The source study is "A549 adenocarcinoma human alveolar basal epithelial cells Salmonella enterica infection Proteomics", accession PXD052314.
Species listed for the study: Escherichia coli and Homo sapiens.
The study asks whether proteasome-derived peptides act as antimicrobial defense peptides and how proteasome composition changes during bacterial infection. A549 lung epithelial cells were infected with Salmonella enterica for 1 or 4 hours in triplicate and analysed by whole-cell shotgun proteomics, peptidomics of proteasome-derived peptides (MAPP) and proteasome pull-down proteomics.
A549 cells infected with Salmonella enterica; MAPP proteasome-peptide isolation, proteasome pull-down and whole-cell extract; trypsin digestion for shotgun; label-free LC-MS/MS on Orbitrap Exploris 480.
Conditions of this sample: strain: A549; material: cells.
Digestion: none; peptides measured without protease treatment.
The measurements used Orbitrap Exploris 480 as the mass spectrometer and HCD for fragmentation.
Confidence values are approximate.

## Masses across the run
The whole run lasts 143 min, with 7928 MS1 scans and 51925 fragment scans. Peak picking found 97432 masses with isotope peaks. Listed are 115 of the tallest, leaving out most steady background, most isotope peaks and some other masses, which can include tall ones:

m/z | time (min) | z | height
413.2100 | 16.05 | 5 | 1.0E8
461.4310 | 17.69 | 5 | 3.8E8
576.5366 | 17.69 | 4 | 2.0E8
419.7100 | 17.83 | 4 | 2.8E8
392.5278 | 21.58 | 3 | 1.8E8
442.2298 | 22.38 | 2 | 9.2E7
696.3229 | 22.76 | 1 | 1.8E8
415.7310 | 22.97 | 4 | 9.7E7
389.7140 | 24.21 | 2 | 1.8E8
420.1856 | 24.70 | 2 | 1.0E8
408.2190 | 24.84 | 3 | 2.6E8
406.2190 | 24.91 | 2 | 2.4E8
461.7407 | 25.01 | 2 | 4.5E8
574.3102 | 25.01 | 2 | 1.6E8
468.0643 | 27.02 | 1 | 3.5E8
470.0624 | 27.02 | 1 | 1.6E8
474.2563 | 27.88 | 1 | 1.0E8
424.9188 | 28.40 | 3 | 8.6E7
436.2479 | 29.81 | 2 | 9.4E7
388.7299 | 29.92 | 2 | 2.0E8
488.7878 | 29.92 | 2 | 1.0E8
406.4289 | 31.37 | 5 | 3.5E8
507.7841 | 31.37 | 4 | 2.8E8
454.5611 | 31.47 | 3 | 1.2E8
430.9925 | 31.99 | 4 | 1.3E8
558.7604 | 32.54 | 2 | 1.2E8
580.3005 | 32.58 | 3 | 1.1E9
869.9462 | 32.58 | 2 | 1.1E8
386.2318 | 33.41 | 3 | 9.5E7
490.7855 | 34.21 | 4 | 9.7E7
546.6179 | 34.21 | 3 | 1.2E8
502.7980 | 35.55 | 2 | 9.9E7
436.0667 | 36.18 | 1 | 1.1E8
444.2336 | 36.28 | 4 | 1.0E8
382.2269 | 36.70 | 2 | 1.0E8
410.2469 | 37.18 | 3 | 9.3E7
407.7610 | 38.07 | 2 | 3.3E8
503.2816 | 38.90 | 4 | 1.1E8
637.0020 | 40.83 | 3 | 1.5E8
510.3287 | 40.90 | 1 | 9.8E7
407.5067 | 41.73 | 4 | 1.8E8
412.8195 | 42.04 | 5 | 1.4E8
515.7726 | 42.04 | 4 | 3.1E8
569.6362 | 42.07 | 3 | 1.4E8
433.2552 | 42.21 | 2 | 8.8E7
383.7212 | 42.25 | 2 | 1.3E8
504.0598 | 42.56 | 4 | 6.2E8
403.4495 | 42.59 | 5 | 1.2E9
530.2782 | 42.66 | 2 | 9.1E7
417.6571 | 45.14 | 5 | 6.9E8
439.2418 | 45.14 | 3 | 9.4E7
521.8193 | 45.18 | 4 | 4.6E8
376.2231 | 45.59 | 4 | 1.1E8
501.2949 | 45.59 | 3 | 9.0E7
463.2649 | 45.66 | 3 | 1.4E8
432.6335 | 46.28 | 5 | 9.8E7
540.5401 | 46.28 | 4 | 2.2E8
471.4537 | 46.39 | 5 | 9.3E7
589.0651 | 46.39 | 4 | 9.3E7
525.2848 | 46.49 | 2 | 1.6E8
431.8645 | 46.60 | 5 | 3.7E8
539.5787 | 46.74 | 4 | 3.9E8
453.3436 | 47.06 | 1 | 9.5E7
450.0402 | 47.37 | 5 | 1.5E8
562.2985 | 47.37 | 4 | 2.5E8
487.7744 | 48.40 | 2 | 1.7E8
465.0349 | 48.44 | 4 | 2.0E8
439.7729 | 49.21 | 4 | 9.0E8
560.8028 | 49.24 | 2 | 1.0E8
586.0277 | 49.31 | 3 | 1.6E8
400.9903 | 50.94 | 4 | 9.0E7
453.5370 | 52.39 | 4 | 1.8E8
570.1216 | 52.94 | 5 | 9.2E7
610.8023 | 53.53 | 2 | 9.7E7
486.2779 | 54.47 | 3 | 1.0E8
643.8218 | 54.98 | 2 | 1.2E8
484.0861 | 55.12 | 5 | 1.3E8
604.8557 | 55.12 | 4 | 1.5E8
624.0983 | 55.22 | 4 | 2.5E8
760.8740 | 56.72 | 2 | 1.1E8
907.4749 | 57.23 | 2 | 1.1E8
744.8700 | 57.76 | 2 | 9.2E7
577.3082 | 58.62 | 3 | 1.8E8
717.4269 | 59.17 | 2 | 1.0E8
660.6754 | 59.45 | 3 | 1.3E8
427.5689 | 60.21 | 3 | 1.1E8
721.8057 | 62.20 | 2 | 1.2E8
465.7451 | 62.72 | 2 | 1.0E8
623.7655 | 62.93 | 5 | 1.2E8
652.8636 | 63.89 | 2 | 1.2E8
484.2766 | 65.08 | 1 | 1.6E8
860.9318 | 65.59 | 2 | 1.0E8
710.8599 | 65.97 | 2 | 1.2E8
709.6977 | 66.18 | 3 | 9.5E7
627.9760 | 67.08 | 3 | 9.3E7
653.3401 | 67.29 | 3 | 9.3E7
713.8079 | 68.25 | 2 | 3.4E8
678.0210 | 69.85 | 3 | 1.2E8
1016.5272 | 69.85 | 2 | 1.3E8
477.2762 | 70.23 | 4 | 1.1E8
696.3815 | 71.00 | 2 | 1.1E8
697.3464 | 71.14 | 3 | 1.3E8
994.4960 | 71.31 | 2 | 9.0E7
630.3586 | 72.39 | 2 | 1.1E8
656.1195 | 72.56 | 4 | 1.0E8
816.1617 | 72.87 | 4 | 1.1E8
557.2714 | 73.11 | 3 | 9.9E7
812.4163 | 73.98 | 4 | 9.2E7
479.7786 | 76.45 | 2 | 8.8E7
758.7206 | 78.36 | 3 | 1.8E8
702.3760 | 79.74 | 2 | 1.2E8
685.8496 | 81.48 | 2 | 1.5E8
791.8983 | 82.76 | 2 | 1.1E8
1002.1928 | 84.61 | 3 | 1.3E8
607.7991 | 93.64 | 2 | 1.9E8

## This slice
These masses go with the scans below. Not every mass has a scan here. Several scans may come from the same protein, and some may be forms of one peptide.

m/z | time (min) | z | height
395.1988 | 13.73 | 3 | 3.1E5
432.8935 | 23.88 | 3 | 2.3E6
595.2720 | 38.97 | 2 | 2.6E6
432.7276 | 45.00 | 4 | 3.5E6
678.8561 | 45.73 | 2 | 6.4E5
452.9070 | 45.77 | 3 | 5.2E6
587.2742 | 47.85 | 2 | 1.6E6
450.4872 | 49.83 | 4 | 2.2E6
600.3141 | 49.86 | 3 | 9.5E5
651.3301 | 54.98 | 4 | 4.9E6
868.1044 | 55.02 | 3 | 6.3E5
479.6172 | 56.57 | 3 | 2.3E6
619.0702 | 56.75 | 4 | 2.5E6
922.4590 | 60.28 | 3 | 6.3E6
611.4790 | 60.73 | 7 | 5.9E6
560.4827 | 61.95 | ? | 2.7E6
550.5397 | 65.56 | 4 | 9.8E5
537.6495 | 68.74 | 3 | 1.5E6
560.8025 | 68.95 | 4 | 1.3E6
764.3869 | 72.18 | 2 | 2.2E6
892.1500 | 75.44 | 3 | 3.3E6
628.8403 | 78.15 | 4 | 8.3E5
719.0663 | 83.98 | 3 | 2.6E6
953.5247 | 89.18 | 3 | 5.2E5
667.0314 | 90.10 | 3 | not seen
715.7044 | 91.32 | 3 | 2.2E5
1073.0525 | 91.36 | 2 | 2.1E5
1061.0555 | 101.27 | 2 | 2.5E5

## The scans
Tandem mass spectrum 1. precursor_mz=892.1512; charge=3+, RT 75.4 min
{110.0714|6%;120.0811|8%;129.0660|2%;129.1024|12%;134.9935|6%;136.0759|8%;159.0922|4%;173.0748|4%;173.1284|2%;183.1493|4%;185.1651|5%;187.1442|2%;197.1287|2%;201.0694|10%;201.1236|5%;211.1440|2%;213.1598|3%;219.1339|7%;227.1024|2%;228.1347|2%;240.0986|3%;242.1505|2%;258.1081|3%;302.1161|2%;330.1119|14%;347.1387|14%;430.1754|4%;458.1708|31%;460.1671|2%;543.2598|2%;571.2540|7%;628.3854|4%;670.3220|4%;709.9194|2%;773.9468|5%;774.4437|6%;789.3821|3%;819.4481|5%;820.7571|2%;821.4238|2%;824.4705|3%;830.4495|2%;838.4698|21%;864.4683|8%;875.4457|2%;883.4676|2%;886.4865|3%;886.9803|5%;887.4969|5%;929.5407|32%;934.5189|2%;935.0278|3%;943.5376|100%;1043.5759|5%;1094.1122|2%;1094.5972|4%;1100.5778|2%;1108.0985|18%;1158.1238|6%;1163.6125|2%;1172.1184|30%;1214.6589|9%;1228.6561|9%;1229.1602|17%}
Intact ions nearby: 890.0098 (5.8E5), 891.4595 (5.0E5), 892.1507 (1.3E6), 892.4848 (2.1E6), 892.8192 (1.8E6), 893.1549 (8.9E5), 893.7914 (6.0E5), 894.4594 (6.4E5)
Explained peaks: [(136.08, "imm Y"), (173.07, "int. PC-CO"), (183.15, "int. PI-CO"), (185.17, "int. LV-CO"), (201.07, "int. PC"), (201.12, "y2-H2O"), (211.14, "int. PI"), (213.16, "int. LV"), (219.13, "y2"), (227.10, "int. EP"), (240.10, "int. QE-H2O"), (242.15, "int. LQ"), (258.11, "int. QE"), (330.11, "int. PCE"), (458.17, "int. PCEQ"), (571.25, "int. PCEQL"), (628.39, "b10^2"), (670.32, "int. PCEQLV"), (709.92, "b11^2"), (773.95, "b12^2"), (774.44, "b12^2 13C"), (789.38, "y7"), (838.47, "b13^2"), (935.03, "b15-NH3^2"), (943.54, "b15^2"), (1043.58, "b17^2"), (1108.10, "b18^2"), (1163.61, "b19-NH3^2"), (1172.12, "b19^2"), (1228.66, "b20^2"), (1229.16, "b20^2 13C")]
Matches:
1. RLIAQRYLLQYQEPIPCEQLVT | strong

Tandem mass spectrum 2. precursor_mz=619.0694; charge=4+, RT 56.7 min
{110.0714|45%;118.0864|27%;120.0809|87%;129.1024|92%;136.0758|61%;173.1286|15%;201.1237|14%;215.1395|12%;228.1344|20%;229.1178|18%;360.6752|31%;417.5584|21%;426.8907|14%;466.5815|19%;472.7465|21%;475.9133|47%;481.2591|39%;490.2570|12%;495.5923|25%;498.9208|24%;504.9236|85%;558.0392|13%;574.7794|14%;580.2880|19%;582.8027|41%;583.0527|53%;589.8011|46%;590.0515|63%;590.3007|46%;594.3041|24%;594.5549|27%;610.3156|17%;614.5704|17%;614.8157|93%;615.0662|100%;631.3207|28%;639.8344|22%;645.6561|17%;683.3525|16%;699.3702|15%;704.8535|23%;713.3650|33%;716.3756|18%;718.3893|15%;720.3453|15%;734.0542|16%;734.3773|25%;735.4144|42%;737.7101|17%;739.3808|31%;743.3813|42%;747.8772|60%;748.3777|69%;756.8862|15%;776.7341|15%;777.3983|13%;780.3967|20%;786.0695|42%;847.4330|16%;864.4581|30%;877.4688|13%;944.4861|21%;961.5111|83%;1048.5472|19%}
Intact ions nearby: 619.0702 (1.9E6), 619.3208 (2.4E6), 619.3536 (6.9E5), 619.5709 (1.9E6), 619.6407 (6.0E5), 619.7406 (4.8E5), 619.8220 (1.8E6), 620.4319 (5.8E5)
Explained peaks: [(118.09, "y1"), (120.08, "imm F"), (136.08, "imm Y"), (215.14, "int. TI"), (228.13, "y2-H2O"), (229.12, "y2-NH3"), (360.68, "b5^2"), (426.89, "b10^3"), (472.75, "y8-NH3^2"), (475.91, "b11^3"), (481.26, "y8^2"), (504.92, "b12^3"), (574.78, "b9-NH3^2"), (580.29, "b14^3"), (589.80, "y10-NH3^2"), (590.30, "y10-NH3^2 13C"), (614.57, "precursor-H2O^4"), (614.82, "precursor-NH3^4"), (615.07, "precursor-NH3^4 13C"), (631.32, "b10-NH3^2"), (639.83, "b10^2"), (704.85, "b11-NH3^2"), (713.37, "b11^2"), (716.38, "int. PEGRLY"), (718.39, "y6-NH3"), (720.35, "b5"), (735.41, "y6"), (743.38, "b18^3"), (747.88, "b12-H2O^2"), (748.38, "b12-NH3^2"), (756.89, "b12^2"), (786.07, "b19^3"), (847.43, "y7-NH3"), (864.46, "y7"), (877.47, "y15^2"), (944.49, "y8-NH3"), (961.51, "y8"), (1048.55, "y9")]
Matches:
1. [Acetyl]-SRRYDSRTTIFSPEGRLYQV | strong

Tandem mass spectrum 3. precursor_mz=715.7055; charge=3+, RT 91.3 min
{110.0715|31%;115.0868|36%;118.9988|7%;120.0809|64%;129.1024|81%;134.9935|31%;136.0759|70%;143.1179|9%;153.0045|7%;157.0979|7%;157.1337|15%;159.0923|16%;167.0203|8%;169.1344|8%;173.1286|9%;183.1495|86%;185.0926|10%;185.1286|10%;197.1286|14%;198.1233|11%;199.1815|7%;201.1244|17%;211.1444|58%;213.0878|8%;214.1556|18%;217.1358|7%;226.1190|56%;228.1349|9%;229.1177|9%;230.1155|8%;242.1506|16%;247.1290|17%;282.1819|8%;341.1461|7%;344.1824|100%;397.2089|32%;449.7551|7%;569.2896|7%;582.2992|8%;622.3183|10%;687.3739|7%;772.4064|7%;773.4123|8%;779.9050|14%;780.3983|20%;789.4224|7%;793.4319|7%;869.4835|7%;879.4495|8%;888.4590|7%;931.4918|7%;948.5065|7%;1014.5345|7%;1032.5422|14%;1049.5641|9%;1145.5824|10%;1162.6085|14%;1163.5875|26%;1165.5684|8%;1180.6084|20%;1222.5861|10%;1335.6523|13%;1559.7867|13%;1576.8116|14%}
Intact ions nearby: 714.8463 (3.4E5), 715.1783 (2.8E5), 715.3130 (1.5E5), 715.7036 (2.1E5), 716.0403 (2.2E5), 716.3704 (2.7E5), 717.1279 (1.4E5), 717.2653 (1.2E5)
Explained peaks: [(110.07, "imm H"), (214.16, "a2"), (229.12, "y2-H2O"), (242.15, "b2"), (247.13, "y2"), (282.18, "int. PIA"), (341.15, "int. DPQ"), (344.18, "y3"), (397.21, "int. PIAD"), (569.29, "y5"), (582.30, "b10-NH3^2"), (622.32, "int. PIADPQ"), (779.91, "b14-H2O^2"), (780.40, "b14-NH3^2"), (931.49, "b8-NH3"), (948.51, "b8"), (1032.54, "b9-NH3"), (1049.56, "b9"), (1162.61, "b10-H2O"), (1163.59, "b10-NH3"), (1180.61, "b10"), (1559.79, "b14-NH3"), (1576.81, "b14")]
Matches:
1. QLLDEVLHTMPIADPQPLD | strong

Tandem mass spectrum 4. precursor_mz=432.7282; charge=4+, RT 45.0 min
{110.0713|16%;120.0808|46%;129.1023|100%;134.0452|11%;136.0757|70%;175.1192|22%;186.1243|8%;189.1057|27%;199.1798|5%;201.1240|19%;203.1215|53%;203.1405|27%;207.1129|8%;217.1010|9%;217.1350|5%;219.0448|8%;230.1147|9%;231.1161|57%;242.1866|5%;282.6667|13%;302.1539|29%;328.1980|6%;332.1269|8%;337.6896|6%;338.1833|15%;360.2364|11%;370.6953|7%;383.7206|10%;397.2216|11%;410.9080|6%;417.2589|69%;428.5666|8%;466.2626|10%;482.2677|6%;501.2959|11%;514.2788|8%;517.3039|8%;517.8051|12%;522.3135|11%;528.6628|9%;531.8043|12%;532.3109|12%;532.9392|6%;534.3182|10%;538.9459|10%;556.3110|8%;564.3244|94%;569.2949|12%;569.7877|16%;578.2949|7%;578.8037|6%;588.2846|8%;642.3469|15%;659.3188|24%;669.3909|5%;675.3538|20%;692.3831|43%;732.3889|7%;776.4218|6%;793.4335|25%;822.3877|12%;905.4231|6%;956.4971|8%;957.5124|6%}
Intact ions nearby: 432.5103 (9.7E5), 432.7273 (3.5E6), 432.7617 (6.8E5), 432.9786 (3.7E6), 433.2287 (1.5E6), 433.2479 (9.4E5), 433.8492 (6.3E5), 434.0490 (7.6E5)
Explained peaks: [(120.08, "imm F"), (136.08, "imm Y"), (175.12, "y1"), (186.12, "int. GK"), (189.11, "a2"), (217.10, "b2"), (219.04, "int. CD"), (230.11, "int. TQ"), (242.19, "int. IK"), (282.67, "y5^2"), (328.20, "int. KQA"), (332.13, "b3"), (338.18, "y6-NH3^2"), (360.24, "y3"), (397.22, "y7^2"), (417.26, "y4"), (428.57, "y11^3"), (466.26, "y12^3"), (514.28, "y9^2"), (538.95, "y14^3"), (564.32, "y5"), (569.29, "y10-H2O^2"), (569.79, "y10-NH3^2"), (578.29, "y10^2"), (642.35, "y11^2"), (675.35, "y6-NH3"), (692.38, "y6"), (793.43, "y7"), (956.50, "y8")]
Matches:
1. LCDIKQAYTQFGGKR | very strong

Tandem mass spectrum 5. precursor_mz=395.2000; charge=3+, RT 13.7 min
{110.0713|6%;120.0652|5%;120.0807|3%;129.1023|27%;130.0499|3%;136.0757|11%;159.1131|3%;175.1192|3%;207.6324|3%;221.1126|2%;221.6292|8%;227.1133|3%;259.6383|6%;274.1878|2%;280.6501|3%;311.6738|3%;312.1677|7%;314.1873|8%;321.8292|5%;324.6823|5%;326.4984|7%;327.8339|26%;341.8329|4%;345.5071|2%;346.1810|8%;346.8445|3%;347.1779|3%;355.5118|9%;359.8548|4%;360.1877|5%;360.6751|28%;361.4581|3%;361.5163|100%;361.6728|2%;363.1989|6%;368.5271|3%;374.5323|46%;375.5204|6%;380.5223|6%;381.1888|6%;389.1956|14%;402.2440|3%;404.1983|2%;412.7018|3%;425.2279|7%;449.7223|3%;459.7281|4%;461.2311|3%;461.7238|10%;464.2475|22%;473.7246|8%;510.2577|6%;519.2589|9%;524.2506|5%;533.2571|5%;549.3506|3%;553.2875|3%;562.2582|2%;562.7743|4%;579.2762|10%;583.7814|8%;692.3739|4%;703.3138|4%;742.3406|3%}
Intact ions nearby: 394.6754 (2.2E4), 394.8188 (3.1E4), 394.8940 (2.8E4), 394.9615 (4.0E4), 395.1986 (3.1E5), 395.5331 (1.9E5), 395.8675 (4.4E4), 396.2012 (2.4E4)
Explained peaks: [(120.07, "y1"), (130.05, "b1"), (136.08, "imm Y"), (221.11, "y2"), (221.63, "b3^2"), (360.19, "y3-NH3"), (360.68, "b5^2"), (389.20, "precursor-H2O^3"), (404.20, "b6^2"), (425.23, "b3-NH3"), (449.72, "y7^2"), (464.25, "y4"), (473.72, "b7-NH3^2"), (519.26, "y8-NH3^2"), (524.25, "b8-NH3^2"), (579.28, "y5"), (703.31, "b5-NH3"), (742.34, "y6")]
Matches:
1. [Acetyl]-SRRYDSRTT | very strong

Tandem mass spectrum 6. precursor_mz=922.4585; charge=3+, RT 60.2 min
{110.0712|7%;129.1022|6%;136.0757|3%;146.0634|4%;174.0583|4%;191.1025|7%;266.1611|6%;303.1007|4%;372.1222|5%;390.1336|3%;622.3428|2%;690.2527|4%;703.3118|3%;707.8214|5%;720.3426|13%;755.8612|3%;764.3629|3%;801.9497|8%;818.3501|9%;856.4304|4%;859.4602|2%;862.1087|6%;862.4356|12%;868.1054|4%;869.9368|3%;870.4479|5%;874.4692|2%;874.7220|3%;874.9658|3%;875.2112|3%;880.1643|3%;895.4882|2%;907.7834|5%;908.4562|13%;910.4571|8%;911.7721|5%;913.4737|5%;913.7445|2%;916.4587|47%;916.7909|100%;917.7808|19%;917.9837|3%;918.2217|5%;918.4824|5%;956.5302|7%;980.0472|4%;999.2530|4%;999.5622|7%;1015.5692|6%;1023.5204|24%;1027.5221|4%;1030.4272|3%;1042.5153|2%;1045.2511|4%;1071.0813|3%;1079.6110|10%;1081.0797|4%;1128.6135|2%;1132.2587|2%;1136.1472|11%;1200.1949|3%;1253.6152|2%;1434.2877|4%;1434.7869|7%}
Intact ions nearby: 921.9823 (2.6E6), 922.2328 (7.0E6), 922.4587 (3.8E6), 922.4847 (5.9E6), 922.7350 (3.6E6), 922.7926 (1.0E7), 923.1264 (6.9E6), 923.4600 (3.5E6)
Compared with scan 2, the neutral mass is about 292.11 Da heavier. The peaks in common include that scan's b5. Moved by the same mass, divided by the ion's charge: scan 2's y6 to 1027.52 (y8 here), y8 to 1253.62 (y10 here), y15^2 to 1023.52 (y17^2 here).
Explained peaks: [(136.08, "imm Y"), (703.31, "b5-NH3"), (720.34, "b5"), (869.94, "b14^2"), (916.46, "precursor-H2O^3"), (916.79, "precursor-NH3^3"), (1023.52, "y17^2"), (1027.52, "y8"), (1253.62, "y10")]
Matches:
1. [Acetyl]-SRRYDSRTTIFSPEGRLYQVEY | weak

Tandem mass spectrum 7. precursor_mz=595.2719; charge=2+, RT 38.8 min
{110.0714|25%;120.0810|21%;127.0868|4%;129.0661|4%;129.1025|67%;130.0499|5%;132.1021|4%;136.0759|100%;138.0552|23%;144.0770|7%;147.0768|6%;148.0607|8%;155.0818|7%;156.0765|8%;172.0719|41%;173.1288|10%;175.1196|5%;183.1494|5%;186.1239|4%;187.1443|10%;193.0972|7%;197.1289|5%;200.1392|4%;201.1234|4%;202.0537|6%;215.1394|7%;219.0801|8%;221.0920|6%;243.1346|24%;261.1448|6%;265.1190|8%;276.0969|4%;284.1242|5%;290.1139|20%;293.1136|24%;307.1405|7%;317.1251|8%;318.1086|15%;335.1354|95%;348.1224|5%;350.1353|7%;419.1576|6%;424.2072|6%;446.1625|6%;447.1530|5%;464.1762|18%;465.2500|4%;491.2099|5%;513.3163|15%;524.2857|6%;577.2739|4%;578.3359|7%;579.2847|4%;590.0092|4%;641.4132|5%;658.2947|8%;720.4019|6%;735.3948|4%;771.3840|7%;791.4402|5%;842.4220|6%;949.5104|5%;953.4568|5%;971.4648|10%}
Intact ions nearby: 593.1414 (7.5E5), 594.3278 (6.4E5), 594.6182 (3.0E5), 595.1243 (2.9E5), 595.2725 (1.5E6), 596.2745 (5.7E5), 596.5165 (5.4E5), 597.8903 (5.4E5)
Explained peaks: [(110.07, "imm H"), (132.10, "y1"), (155.08, "b2-CH4SO"), (219.08, "b2"), (284.12, "b3-CH4SO"), (348.12, "b3"), (419.16, "b4"), (658.29, "y7"), (771.38, "y8"), (842.42, "y9"), (953.46, "y10-H2O"), (971.46, "y10")]
Matches:
1. AM[Oxidation]EAIGHAGTCL | strong

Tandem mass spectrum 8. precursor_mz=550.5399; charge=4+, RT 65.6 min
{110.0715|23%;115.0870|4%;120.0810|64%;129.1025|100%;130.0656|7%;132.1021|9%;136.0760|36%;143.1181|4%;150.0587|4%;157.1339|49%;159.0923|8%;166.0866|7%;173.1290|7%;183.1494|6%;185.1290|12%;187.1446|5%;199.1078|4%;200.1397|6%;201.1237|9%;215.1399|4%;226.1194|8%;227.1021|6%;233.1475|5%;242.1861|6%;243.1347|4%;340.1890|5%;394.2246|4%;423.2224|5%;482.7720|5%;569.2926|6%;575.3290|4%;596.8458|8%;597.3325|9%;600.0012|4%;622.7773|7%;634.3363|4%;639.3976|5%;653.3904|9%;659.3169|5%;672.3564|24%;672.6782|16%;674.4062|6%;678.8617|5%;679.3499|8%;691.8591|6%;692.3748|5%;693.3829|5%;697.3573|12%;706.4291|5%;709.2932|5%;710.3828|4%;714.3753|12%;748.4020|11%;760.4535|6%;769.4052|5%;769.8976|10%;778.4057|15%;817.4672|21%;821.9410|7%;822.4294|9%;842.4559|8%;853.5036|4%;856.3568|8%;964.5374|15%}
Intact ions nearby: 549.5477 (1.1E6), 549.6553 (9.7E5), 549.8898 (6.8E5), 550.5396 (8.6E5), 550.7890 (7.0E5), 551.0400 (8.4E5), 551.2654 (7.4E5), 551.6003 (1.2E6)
Explained peaks: [(120.08, "imm F"), (136.08, "imm Y"), (157.13, "a2"), (185.13, "b2"), (242.19, "int. IK"), (482.77, "y9^2"), (575.33, "y5"), (597.33, "y11^2"), (672.36, "y18^3"), (678.86, "y12^2"), (714.38, "y13^2"), (760.45, "y7"), (769.41, "y14-H2O^2"), (769.90, "y14-NH3^2"), (778.41, "y14^2"), (817.47, "y8"), (842.46, "y15^2"), (964.54, "y9")]
Matches:
1. ALCDIKQAYTQFGGKRPFGV | very strong

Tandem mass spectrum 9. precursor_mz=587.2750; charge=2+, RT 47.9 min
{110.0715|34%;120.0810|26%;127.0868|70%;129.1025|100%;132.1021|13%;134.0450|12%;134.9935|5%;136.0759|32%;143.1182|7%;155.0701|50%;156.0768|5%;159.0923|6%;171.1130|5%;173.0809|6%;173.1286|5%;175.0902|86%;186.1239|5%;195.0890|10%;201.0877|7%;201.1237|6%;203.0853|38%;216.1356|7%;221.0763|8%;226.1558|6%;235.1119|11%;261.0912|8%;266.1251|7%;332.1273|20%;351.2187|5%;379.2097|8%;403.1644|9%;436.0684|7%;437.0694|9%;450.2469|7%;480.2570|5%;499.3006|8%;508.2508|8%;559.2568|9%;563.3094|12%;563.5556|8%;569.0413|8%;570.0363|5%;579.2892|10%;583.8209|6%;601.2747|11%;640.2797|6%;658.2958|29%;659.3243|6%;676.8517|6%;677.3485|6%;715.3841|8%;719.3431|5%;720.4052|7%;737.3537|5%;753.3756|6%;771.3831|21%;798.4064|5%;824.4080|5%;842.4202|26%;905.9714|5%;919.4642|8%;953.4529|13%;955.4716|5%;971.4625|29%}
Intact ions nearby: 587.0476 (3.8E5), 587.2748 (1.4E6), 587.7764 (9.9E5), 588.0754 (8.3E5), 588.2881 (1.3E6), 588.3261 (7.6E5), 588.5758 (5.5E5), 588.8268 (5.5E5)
Against scan 7, this peptide measures about 15.99 Da lighter. Shared peaks include that scan's y1, y7, y8, y9 and y10. Moved by the same mass: scan 7's b2 to 203.09, b3 to 332.13, b4 to 403.16.
Explained peaks: [(110.07, "imm H"), (132.10, "y1"), (175.09, "a2"), (203.09, "b2"), (235.11, "y2"), (266.13, "int. GHA"), (332.13, "b3"), (379.21, "int. AIGH"), (403.16, "b4"), (601.27, "y6"), (658.30, "y7"), (753.38, "y8-H2O"), (771.38, "y8"), (824.41, "y9-H2O"), (842.42, "y9"), (953.45, "y10-H2O"), (971.46, "y10")]
Matches:
1. AMEAIGHAGTCL | very strong

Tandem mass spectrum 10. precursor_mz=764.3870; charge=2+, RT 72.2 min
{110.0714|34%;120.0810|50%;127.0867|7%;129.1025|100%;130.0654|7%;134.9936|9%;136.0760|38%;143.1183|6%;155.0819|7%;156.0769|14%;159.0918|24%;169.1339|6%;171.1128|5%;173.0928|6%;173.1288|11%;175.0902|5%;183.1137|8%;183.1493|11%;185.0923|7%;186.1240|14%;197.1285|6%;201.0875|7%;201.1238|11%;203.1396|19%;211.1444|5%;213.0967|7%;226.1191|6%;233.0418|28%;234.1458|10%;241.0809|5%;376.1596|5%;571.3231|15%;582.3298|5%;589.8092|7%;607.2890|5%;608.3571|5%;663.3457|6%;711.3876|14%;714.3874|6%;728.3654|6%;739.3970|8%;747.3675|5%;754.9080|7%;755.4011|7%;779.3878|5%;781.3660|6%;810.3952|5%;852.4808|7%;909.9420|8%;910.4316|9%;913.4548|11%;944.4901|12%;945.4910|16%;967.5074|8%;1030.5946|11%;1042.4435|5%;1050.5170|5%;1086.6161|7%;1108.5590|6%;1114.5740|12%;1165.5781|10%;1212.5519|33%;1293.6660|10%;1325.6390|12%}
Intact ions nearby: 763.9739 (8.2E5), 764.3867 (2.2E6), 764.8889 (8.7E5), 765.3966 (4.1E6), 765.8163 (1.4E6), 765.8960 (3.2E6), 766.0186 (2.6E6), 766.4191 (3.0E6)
Explained peaks: [(110.07, "imm H"), (175.09, "a2"), (203.14, "y2"), (663.35, "y14^2"), (781.37, "b8"), (1042.44, "b11"), (1212.55, "b13"), (1325.64, "b14")]
Matches:
1. AMEAIGHAGTCLGILA | strong

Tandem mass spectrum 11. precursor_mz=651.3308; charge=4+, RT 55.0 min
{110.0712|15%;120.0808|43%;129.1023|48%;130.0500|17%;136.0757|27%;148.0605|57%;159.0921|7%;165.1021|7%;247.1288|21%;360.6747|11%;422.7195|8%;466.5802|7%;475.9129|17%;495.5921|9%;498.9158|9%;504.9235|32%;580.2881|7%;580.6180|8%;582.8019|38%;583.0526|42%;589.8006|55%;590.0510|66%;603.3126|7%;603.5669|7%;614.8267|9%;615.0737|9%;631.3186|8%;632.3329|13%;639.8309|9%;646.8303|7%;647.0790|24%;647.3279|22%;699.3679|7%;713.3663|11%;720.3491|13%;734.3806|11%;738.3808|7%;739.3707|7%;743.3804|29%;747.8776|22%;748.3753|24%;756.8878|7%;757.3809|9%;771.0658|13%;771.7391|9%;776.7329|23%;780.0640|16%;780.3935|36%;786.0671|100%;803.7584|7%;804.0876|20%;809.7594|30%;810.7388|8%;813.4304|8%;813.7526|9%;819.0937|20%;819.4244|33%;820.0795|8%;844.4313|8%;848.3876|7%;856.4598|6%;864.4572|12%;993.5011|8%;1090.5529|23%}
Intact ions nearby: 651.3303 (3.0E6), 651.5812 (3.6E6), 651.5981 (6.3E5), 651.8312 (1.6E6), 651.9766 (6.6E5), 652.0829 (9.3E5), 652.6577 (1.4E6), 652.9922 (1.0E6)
Compared with scan 2, the neutral mass is about 129.05 Da heavier. Shared peaks include that scan's b10^2, b11^2, b11^3, b12^2, b12^3, b14^3, b18^3 and b19^3. Shifted by that mass: that scan's y1 to 247.13 (y2 here), y6 to 864.46 (y7 here), y7 to 993.50 (y8 here), y8 to 1090.55 (y9 here).
Explained peaks: [(120.08, "imm F"), (130.05, "b1"), (136.08, "imm Y"), (148.06, "y1"), (247.13, "y2"), (360.67, "b5^2"), (475.91, "b11^3"), (504.92, "b12^3"), (580.29, "b14^3"), (580.62, "b14^3 13C"), (631.32, "b10-NH3^2"), (639.83, "b10^2"), (646.83, "precursor-H2O^4"), (647.08, "precursor-NH3^4"), (647.33, "precursor-NH3^4 13C"), (713.37, "b11^2"), (720.35, "b5"), (743.38, "b18^3"), (747.88, "b12-H2O^2"), (748.38, "b12-NH3^2"), (756.89, "b12^2"), (786.07, "b19^3"), (819.09, "b20^3"), (819.42, "b20^3 13C"), (864.46, "y7"), (993.50, "y8"), (1090.55, "y9")]
Matches:
1. [Acetyl]-SRRYDSRTTIFSPEGRLYQVE | very strong

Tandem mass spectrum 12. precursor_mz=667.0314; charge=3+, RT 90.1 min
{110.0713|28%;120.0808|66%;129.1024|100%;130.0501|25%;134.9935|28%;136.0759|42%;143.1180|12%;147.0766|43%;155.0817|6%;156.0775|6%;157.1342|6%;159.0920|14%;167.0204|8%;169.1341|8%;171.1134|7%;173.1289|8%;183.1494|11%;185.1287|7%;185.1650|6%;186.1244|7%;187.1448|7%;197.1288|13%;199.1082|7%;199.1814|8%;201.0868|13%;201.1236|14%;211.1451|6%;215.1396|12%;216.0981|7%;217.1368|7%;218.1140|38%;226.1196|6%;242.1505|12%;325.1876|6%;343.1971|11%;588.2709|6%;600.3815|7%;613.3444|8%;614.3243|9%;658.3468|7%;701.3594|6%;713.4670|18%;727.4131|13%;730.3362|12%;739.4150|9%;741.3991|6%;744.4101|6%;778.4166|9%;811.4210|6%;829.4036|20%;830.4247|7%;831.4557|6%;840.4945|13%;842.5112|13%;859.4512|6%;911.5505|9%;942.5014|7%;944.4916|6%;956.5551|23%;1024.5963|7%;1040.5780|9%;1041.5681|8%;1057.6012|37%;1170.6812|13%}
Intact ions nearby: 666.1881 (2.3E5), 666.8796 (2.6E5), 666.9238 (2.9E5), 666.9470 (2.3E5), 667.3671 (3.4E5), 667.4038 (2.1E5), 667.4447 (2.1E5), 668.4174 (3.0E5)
Explained peaks: [(130.05, "y1-NH3"), (147.08, "y1"), (201.09, "y2-NH3"), (218.11, "y2"), (242.15, "b3"), (325.19, "b4-H2O"), (343.20, "b4"), (600.38, "y5"), (713.47, "y6"), (730.34, "b8"), (778.42, "b15^2"), (829.40, "b9"), (842.51, "y7"), (956.56, "y8"), (1040.58, "y9-NH3"), (1057.60, "y9"), (1170.68, "y10")]
Matches:
1. AGITSDANVLTNELRLIAQ | very strong

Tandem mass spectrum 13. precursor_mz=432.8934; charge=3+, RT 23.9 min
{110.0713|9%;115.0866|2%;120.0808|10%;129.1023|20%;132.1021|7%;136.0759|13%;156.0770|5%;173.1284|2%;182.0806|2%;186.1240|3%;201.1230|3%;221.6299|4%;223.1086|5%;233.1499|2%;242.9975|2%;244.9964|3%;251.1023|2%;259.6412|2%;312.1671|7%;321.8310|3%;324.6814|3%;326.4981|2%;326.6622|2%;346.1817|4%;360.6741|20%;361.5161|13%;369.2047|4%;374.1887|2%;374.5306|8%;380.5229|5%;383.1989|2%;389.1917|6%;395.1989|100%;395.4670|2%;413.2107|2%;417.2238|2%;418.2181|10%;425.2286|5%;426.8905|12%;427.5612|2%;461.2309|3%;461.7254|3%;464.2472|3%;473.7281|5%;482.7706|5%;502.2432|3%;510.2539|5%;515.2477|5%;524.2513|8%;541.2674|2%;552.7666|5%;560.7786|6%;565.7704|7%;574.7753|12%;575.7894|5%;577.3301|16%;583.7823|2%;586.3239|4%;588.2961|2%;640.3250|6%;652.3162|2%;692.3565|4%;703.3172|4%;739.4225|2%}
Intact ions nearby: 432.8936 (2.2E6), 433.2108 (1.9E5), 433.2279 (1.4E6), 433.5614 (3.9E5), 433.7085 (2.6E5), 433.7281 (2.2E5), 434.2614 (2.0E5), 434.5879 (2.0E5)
Relative to scan 5, the neutral mass is about 113.08 Da heavier. The peaks in common include scan 5's b3^2 and b5^2. Shifted by that mass: scan 5's y1 to 233.15 (y2 here), y4 to 577.33 (y5 here), y5 to 692.36 (y6 here).
Explained peaks: [(132.10, "y1"), (136.08, "imm Y"), (221.63, "b3^2"), (233.15, "y2"), (360.67, "b5^2"), (425.23, "b3-NH3"), (426.89, "precursor-H2O^3"), (473.73, "b7-NH3^2"), (524.25, "b8-NH3^2"), (574.78, "b9-NH3^2"), (577.33, "y5"), (692.36, "y6"), (703.32, "b5-NH3")]
Matches:
1. [Acetyl]-SRRYDSRTTI | very strong

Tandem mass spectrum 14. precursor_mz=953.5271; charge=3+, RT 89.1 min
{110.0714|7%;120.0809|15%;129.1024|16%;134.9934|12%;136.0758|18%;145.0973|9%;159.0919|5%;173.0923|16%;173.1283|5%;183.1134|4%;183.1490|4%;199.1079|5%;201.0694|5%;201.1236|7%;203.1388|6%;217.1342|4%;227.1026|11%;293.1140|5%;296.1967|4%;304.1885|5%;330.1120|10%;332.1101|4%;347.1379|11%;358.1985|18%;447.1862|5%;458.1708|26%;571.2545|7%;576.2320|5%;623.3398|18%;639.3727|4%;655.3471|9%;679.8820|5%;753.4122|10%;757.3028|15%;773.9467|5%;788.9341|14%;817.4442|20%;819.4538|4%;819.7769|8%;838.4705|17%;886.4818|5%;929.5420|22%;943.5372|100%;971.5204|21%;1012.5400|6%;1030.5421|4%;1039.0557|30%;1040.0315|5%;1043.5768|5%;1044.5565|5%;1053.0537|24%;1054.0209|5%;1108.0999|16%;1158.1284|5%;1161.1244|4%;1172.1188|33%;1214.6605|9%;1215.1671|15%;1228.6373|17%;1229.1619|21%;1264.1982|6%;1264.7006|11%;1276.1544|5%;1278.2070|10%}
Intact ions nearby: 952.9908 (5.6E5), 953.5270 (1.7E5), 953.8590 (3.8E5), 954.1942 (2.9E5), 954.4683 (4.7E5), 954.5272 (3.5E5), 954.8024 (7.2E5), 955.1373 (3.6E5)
Against scan 1, this peptide measures about 184.13 Da heavier. Recurring here: that scan's b12^2, b13^2, b15^2, b17^2, b18^2, b19^2 and b20^2.
Explained peaks: [(136.08, "imm Y"), (203.14, "y2"), (304.19, "y3"), (330.11, "int. PCE"), (458.17, "int. PCEQ"), (571.25, "int. PCEQL"), (773.95, "b12^2"), (838.47, "b13^2"), (943.54, "b15^2"), (1043.58, "b17^2"), (1108.10, "b18^2"), (1172.12, "b19^2"), (1228.64, "b20^2"), (1278.21, "b21^2")]
Matches:
1. RLIAQRYLLQYQEPIPCEQLVTAL | strong

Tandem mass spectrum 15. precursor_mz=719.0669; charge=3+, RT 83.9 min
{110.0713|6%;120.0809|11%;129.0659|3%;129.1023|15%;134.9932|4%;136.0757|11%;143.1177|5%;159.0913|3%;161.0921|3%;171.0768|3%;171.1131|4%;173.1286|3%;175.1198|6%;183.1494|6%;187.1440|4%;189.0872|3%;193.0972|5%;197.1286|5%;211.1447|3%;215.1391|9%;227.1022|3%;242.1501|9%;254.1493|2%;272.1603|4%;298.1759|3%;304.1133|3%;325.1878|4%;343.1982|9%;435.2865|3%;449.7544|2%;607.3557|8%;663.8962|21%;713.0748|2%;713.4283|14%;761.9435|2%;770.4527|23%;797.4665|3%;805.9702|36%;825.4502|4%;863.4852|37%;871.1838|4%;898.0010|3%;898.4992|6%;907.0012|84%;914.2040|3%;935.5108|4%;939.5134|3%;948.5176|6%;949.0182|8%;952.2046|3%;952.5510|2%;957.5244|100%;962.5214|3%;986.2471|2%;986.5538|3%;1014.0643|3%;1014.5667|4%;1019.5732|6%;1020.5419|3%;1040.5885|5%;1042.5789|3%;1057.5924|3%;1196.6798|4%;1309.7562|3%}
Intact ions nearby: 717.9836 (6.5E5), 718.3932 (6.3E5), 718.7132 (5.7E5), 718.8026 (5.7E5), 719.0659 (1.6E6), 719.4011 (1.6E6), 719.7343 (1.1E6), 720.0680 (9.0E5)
Explained peaks: [(129.07, "b2"), (143.12, "int. GI-CO"), (161.09, "int. TS-CO"), (171.08, "int. TS-H2O"), (171.11, "int. GI"), (175.12, "y1"), (187.14, "int. IT-CO"), (189.09, "int. TS"), (197.13, "int. IT-H2O"), (215.14, "int. IT"), (242.15, "b3"), (254.15, "int. GIT-H2O"), (272.16, "int. GIT"), (304.11, "int. TSD"), (325.19, "b4-H2O"), (343.20, "b4"), (435.29, "y7^2"), (607.36, "y10^2"), (663.90, "y11^2"), (713.43, "y12^2"), (761.94, "y13-NH3^2"), (770.45, "y13^2"), (805.97, "y14^2"), (863.49, "y15^2"), (898.00, "y16-H2O^2"), (898.50, "y16-H2O^2 13C"), (907.00, "y16^2"), (948.52, "y17-H2O^2"), (949.02, "y17-NH3^2"), (957.52, "y17^2"), (1014.06, "y18^2"), (1014.57, "y18^2 13C"), (1042.58, "y19^2"), (1196.68, "y10-NH3"), (1309.76, "y11-NH3")]
Matches:
1. AGITSDANVLTNELRLIAQR | very strong

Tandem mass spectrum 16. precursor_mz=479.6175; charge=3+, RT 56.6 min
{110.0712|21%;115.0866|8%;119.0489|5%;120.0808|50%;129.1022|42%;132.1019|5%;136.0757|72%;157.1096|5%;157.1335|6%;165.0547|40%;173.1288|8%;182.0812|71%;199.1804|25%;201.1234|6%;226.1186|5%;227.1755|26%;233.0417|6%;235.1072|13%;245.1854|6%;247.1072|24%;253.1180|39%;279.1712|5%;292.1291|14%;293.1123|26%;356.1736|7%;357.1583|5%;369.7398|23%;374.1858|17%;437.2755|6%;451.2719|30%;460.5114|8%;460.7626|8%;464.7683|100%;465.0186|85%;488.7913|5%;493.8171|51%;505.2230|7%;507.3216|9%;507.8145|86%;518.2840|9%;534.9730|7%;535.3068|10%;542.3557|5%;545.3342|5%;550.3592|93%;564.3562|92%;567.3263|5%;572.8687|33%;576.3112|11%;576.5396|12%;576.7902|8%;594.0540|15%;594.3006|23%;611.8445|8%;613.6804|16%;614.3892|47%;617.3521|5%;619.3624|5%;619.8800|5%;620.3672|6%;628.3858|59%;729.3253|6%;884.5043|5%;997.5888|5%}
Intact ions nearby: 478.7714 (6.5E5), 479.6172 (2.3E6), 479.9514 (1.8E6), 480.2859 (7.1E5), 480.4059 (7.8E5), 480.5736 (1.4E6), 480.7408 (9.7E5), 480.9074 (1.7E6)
Explained peaks: [(136.08, "imm Y"), (182.08, "y1"), (292.13, "y2-H2O"), (293.11, "y2-NH3"), (369.74, "b6^2"), (451.27, "b7^2"), (507.81, "b8^2"), (564.36, "b9^2"), (628.39, "b10^2"), (884.50, "b7-NH3"), (997.59, "b8-NH3")]
Matches:
1. RLIAQRYLLQY | very strong

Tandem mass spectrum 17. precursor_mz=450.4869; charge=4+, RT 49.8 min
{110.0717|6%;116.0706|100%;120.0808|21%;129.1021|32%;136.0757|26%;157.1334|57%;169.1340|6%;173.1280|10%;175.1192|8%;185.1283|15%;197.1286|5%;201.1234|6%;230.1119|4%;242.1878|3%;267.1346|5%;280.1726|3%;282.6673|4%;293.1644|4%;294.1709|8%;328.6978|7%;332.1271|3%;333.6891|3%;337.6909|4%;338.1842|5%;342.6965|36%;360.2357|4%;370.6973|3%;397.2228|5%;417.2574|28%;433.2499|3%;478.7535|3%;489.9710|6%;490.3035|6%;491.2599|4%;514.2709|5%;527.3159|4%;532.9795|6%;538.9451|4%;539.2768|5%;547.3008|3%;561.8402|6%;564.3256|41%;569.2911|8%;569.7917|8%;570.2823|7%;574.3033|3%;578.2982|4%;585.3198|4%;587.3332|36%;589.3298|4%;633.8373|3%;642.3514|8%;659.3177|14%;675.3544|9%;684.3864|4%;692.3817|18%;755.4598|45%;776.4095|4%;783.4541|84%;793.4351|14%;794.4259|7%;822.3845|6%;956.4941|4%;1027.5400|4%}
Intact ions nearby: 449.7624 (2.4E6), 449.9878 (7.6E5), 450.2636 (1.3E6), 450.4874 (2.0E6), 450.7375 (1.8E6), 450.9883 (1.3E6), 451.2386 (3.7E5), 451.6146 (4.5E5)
Against scan 4, the neutral mass is about 71.03 Da heavier. The peaks in common include scan 4's y6, y7, y7^2, y8, y9^2, y10^2, y11^2 and y14^3.
Explained peaks: [(120.08, "imm F"), (136.08, "imm Y"), (157.13, "a2"), (175.12, "y1"), (185.13, "b2"), (282.67, "y5^2"), (332.13, "int. LCD"), (338.18, "y6-NH3^2"), (360.24, "y3"), (397.22, "y7^2"), (417.26, "y4"), (478.75, "y8^2"), (491.26, "int. KQAY"), (514.27, "y9^2"), (538.95, "y14^3"), (539.28, "y14^3 13C"), (547.30, "y5-NH3"), (564.33, "y5"), (569.29, "y10-H2O^2"), (569.79, "y10-NH3^2"), (578.30, "y10^2"), (633.84, "y11-NH3^2"), (642.35, "y11^2"), (675.35, "y6-NH3"), (692.38, "y6"), (776.41, "y7-NH3"), (793.44, "y7"), (956.49, "y8"), (1027.54, "y9")]
Matches:
1. ALCDIKQAYTQFGGKR | very strong

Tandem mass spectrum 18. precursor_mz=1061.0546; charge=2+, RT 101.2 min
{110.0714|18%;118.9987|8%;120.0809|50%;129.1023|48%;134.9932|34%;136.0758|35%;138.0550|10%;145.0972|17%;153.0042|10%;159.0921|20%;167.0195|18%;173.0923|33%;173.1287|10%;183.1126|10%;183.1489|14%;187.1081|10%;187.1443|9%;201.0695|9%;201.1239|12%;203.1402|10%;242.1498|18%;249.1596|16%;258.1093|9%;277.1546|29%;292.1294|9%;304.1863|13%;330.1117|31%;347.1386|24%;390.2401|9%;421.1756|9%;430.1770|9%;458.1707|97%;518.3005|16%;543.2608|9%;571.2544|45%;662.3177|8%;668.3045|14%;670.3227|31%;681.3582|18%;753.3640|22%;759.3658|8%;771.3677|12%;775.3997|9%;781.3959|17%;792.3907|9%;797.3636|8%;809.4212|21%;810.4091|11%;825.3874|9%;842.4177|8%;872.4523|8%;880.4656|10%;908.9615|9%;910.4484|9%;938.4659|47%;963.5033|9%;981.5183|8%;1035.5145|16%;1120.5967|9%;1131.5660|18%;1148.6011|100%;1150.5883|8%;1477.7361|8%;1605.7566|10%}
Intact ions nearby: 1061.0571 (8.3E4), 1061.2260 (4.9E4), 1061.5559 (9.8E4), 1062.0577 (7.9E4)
Explained peaks: [(136.08, "imm Y"), (203.14, "y2"), (249.16, "a2"), (277.15, "b2"), (304.19, "y3"), (330.11, "int. PCE"), (390.24, "b3"), (421.18, "int. YQE"), (458.17, "int. PCEQ"), (518.30, "b4"), (571.25, "int. PCEQL"), (668.30, "int. PIPCEQ"), (670.32, "int. PCEQLV"), (681.36, "b5"), (792.39, "b6-NH3"), (809.42, "b6"), (938.47, "b7"), (1035.51, "b8"), (1131.57, "b9-NH3"), (1148.60, "b9"), (1605.76, "b13")]
Matches:
1. YLLQYQEPIPCEQLVTAL | very strong

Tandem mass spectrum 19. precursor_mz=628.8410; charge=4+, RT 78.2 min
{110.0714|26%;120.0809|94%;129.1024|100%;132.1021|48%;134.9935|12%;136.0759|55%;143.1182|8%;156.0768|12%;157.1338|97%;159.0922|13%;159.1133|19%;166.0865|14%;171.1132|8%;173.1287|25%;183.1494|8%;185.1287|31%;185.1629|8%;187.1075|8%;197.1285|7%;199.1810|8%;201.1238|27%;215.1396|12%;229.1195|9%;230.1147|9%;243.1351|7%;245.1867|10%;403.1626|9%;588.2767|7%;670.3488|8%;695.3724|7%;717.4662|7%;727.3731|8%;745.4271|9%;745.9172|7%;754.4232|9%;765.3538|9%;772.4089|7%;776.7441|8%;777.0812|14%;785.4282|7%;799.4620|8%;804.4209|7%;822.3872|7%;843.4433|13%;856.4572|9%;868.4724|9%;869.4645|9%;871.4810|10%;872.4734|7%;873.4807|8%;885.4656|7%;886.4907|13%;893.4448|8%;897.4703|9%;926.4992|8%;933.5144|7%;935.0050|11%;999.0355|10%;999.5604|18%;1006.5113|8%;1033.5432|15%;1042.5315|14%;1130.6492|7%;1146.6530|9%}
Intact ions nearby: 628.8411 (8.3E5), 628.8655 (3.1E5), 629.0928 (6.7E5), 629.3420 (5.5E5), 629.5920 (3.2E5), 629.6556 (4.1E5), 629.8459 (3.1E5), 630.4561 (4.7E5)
Compared with scan 8, the neutral mass is about 313.20 Da heavier. Shared peaks include that scan's b2. Moved by the same mass, divided by the ion's charge: scan 8's y8 to 1130.65 (y11 here), y14^2 to 935.01 (y17^2 here), y15^2 to 999.04 (y18^2 here), y18^3 to 776.74 (y21^3 here).
Explained peaks: [(120.08, "imm F"), (132.10, "y1"), (136.08, "imm Y"), (157.13, "a2"), (159.11, "int. VS-CO"), (173.13, "int. SL-CO"), (185.13, "b2"), (187.11, "int. VS"), (201.12, "int. SL"), (229.12, "int. DI"), (230.11, "int. TQ"), (245.19, "y2"), (403.16, "b4"), (772.41, "b7"), (776.74, "y21^3"), (777.08, "y21^3 13C"), (843.44, "b8"), (926.50, "y17-NH3^2"), (935.01, "y17^2"), (999.04, "y18^2"), (1006.51, "b9"), (1130.65, "y11")]
Matches:
1. ALCDIKQAYTQFGGKRPFGVSLL | strong

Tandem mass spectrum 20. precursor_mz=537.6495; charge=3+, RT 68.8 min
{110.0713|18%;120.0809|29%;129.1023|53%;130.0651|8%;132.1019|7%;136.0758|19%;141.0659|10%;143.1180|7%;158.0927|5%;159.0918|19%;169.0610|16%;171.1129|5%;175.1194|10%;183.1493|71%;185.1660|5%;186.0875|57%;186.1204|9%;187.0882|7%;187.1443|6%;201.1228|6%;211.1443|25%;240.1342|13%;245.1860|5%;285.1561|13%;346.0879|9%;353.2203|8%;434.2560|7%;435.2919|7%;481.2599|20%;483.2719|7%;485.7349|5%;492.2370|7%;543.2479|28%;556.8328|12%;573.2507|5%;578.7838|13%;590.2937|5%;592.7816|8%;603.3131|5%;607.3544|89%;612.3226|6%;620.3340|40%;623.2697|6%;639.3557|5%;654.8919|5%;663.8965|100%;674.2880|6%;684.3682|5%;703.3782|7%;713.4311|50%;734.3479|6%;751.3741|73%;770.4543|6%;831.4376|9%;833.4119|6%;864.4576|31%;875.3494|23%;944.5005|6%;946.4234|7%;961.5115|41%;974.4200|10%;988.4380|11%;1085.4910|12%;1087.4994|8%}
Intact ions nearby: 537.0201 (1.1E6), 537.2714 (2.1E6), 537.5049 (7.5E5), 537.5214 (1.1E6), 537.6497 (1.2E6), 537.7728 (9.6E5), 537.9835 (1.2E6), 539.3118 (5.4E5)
Compared with scan 15, this peptide measures about 544.25 Da lighter. Recurring here: scan 15's y1, y7^2, y10^2, y11^2, y12^2 and y13^2.
Explained peaks: [(158.09, "a2"), (169.06, "b2-NH3"), (175.12, "y1"), (186.09, "b2"), (285.16, "b3"), (435.29, "y7^2"), (556.83, "y9^2"), (607.35, "y10^2"), (654.89, "b12^2"), (663.90, "y11^2"), (713.43, "y12^2"), (770.45, "y13^2")]
Matches:
1. ANVLTNELRLIAQR | very strong
Apparently also in the isolation window: PLGGWTKDDDVPLMWRMK/4 at m/z 537.02, with b2 211.14, y3 434.26, y4 620.33, y5 751.37, y6 864.46, y7 961.51, b10 1085.49

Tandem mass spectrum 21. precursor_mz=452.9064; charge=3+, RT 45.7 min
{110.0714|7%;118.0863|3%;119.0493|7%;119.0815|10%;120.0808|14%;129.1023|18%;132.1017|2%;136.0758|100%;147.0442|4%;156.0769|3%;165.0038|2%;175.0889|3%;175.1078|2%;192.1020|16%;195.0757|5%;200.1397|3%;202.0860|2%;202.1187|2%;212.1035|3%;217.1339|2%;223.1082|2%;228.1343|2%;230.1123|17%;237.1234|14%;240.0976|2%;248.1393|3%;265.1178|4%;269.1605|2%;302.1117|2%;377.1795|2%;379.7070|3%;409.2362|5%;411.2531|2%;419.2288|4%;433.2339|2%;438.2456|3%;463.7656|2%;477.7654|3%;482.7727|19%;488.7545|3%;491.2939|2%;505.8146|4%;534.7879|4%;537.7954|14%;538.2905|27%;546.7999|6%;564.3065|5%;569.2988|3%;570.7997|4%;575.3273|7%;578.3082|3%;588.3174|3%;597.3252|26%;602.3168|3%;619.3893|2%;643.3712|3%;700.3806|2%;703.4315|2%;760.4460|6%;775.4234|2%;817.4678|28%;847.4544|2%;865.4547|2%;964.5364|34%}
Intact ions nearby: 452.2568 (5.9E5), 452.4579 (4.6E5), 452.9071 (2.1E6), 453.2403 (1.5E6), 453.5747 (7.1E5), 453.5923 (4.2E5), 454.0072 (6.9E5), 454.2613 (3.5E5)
Relative to scan 8, this peptide measures about 842.43 Da lighter. The peaks in common include that scan's y5, y7, y8, y9, y9^2 and y11^2.
Explained peaks: [(118.09, "y1"), (120.08, "imm F"), (136.08, "imm Y"), (175.11, "y2"), (202.12, "int. TQ-CO"), (212.10, "int. TQ-H2O"), (230.11, "int. TQ"), (237.12, "a2"), (265.12, "b2"), (377.18, "int. TQF"), (409.24, "y8^2"), (419.23, "y4"), (482.77, "y9^2"), (538.29, "y10-NH3^2"), (546.80, "y10^2"), (575.33, "y5"), (588.32, "y11-H2O^2"), (597.33, "y11^2"), (703.43, "y6"), (760.45, "y7"), (817.47, "y8"), (964.54, "y9")]
Matches:
1. YTQFGGKRPFGV | very strong

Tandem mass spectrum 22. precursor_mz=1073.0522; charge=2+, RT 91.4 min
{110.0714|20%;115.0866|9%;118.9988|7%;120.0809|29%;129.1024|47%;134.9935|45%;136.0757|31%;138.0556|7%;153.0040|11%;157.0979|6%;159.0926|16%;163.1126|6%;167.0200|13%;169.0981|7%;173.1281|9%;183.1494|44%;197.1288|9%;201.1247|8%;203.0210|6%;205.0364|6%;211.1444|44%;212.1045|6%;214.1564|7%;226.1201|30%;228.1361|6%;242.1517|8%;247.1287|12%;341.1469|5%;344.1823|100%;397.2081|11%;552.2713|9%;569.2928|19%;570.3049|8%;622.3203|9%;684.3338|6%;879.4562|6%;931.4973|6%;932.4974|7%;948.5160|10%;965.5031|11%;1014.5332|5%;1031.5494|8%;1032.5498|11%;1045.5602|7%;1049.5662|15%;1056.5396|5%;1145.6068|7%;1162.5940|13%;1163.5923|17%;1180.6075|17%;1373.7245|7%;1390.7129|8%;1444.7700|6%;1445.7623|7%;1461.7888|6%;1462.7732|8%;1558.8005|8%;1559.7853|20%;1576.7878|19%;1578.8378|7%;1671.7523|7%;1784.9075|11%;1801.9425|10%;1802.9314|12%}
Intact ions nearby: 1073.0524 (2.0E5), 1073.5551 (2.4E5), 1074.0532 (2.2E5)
The same neutral mass as scan 3, at another charge and at about the same time. The peaks in common include scan 3's b2, b8, b9, b10, b14, y2, y3 and y5.
Explained peaks: [(110.07, "imm H"), (183.15, "int. PI-CO"), (211.14, "int. PI"), (214.16, "a2"), (226.12, "int. PQ"), (242.15, "b2"), (247.13, "y2"), (341.15, "int. DPQ"), (344.18, "y3"), (397.21, "int. PIAD"), (552.27, "y5-NH3"), (569.29, "y5"), (622.32, "int. PIADPQ"), (931.50, "b8-NH3"), (948.52, "b8"), (965.50, "y9"), (1031.55, "b9-H2O"), (1032.55, "b9-NH3"), (1049.57, "b9"), (1162.59, "b10-H2O"), (1163.59, "b10-NH3"), (1180.61, "b10"), (1373.72, "b12-NH3"), (1390.71, "b12"), (1444.77, "b13-NH3"), (1445.76, "b13-NH3 13C"), (1461.79, "b13"), (1558.80, "b14-H2O"), (1559.79, "b14-NH3"), (1576.79, "b14"), (1784.91, "b16-NH3"), (1801.94, "b16"), (1802.93, "b16 13C")]
Matches:
1. QLLDEVLHTMPIADPQPLD | very strong

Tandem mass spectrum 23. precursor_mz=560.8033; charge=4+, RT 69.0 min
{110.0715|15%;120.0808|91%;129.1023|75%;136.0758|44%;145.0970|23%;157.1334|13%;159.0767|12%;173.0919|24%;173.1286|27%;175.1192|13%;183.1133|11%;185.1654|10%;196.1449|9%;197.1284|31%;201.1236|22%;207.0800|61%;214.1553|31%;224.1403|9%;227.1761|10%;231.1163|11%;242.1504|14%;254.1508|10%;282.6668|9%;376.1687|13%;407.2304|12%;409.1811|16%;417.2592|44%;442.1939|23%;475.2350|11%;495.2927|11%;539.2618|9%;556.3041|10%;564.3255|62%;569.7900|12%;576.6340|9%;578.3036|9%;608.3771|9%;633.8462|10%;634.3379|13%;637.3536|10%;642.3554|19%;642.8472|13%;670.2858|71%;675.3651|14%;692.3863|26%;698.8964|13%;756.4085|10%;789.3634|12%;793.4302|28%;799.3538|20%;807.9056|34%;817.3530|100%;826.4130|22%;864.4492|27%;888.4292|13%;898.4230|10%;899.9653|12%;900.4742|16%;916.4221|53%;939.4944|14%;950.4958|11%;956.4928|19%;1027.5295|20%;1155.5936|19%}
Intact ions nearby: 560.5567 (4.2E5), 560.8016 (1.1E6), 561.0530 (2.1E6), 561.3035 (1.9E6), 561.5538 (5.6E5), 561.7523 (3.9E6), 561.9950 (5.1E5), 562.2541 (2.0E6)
Against scan 17, the neutral mass is about 441.27 Da heavier. The peaks in common include scan 17's y5, y5^2, y6, y7, y8, y9, y10^2 and y11^2.
Explained peaks: [(120.08, "imm F"), (136.08, "imm Y"), (145.10, "int. TA-CO"), (173.09, "int. TA"), (173.13, "int. VT-CO"), (175.12, "y1"), (183.11, "int. VT-H2O"), (201.12, "int. VT"), (214.16, "a2"), (224.14, "b2-H2O"), (242.15, "b2"), (282.67, "y5^2"), (417.26, "y4"), (495.29, "b5-H2O"), (556.30, "precursor-H2O^4"), (564.33, "y5"), (569.79, "y10-NH3^2"), (576.63, "y15^3"), (578.30, "y10^2"), (608.38, "b6-H2O"), (633.85, "b12-H2O^2"), (634.34, "b12-NH3^2"), (642.36, "y11^2"), (642.85, "b12^2"), (675.37, "y6-NH3"), (692.39, "y6"), (698.90, "y12^2"), (756.41, "y13^2"), (793.43, "y7"), (807.91, "y14^2"), (826.41, "b8-H2O"), (864.45, "y15^2"), (899.97, "y16^2"), (900.47, "y16^2 13C"), (939.49, "b9-H2O"), (950.50, "y17^2"), (956.49, "y8"), (1027.53, "y9"), (1155.59, "y10")]
Matches:
1. QLVTALCDIKQAYTQFGGKR | very strong
Apparently also in the isolation window: PSADAPMFVMG/2 at m/z 561.75, with y2 207.08, b5 442.19, b7 670.29, b8 817.35, b9 916.42

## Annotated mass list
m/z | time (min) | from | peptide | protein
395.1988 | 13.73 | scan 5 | [Acetyl]-SRRYDSRTT | PSMA4
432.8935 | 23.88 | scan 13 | [Acetyl]-SRRYDSRTTI | PSMA4
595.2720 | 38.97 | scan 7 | AM[Oxidation]EAIGHAGTCL | PSMA4
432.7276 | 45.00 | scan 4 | LCDIKQAYTQFGGKR | PSMA4
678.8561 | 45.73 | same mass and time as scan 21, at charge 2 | YTQFGGKRPFGV | PSMA4
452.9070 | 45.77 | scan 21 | YTQFGGKRPFGV | PSMA4
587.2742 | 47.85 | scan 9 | AMEAIGHAGTCL | PSMA4
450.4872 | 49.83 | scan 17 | ALCDIKQAYTQFGGKR | PSMA4
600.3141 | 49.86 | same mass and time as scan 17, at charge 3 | ALCDIKQAYTQFGGKR | PSMA4
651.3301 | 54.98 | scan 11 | [Acetyl]-SRRYDSRTTIFSPEGRLYQVE | PSMA4
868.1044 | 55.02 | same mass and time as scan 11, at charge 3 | [Acetyl]-SRRYDSRTTIFSPEGRLYQVE | PSMA4
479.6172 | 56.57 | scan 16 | RLIAQRYLLQY | PSMA4
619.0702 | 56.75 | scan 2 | [Acetyl]-SRRYDSRTTIFSPEGRLYQV | PSMA4
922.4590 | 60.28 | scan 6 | [Acetyl]-SRRYDSRTTIFSPEGRLYQVEY (uncertain) | PSMA4, if the peptide is right
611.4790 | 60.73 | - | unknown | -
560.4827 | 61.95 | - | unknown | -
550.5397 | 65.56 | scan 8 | ALCDIKQAYTQFGGKRPFGV | PSMA4
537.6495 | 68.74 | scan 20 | ANVLTNELRLIAQR | PSMA4
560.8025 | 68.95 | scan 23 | QLVTALCDIKQAYTQFGGKR | PSMA4
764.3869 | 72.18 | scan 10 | AMEAIGHAGTCLGILA | PSMA4
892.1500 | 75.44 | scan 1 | RLIAQRYLLQYQEPIPCEQLVT | PSMA4
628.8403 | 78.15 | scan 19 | ALCDIKQAYTQFGGKRPFGVSLL | PSMA4
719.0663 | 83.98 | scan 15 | AGITSDANVLTNELRLIAQR | PSMA4
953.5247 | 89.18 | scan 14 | RLIAQRYLLQYQEPIPCEQLVTAL | PSMA4
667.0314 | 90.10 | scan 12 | AGITSDANVLTNELRLIAQ | PSMA4
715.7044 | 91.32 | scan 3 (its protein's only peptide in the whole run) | QLLDEVLHTMPIADPQPLD | SMAD4 (rests on one peptide)
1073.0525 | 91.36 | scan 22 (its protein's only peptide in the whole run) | QLLDEVLHTMPIADPQPLD | SMAD4 (rests on one peptide)
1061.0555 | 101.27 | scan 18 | YLLQYQEPIPCEQLVTAL | PSMA4

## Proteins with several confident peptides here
- Scans 1, 2, 4, 5, 7, 8, 9, 10, 11, 12, 13, 14, 15, 16, 17, 18, 19, 20, 21 and 23: 19 peptides of Proteasome subunit alpha type-4 (PSMA4, P25789). These scans cover residues 2-22, 24-39 and 77-135 of its 261 residues. Scan 6 may belong here too.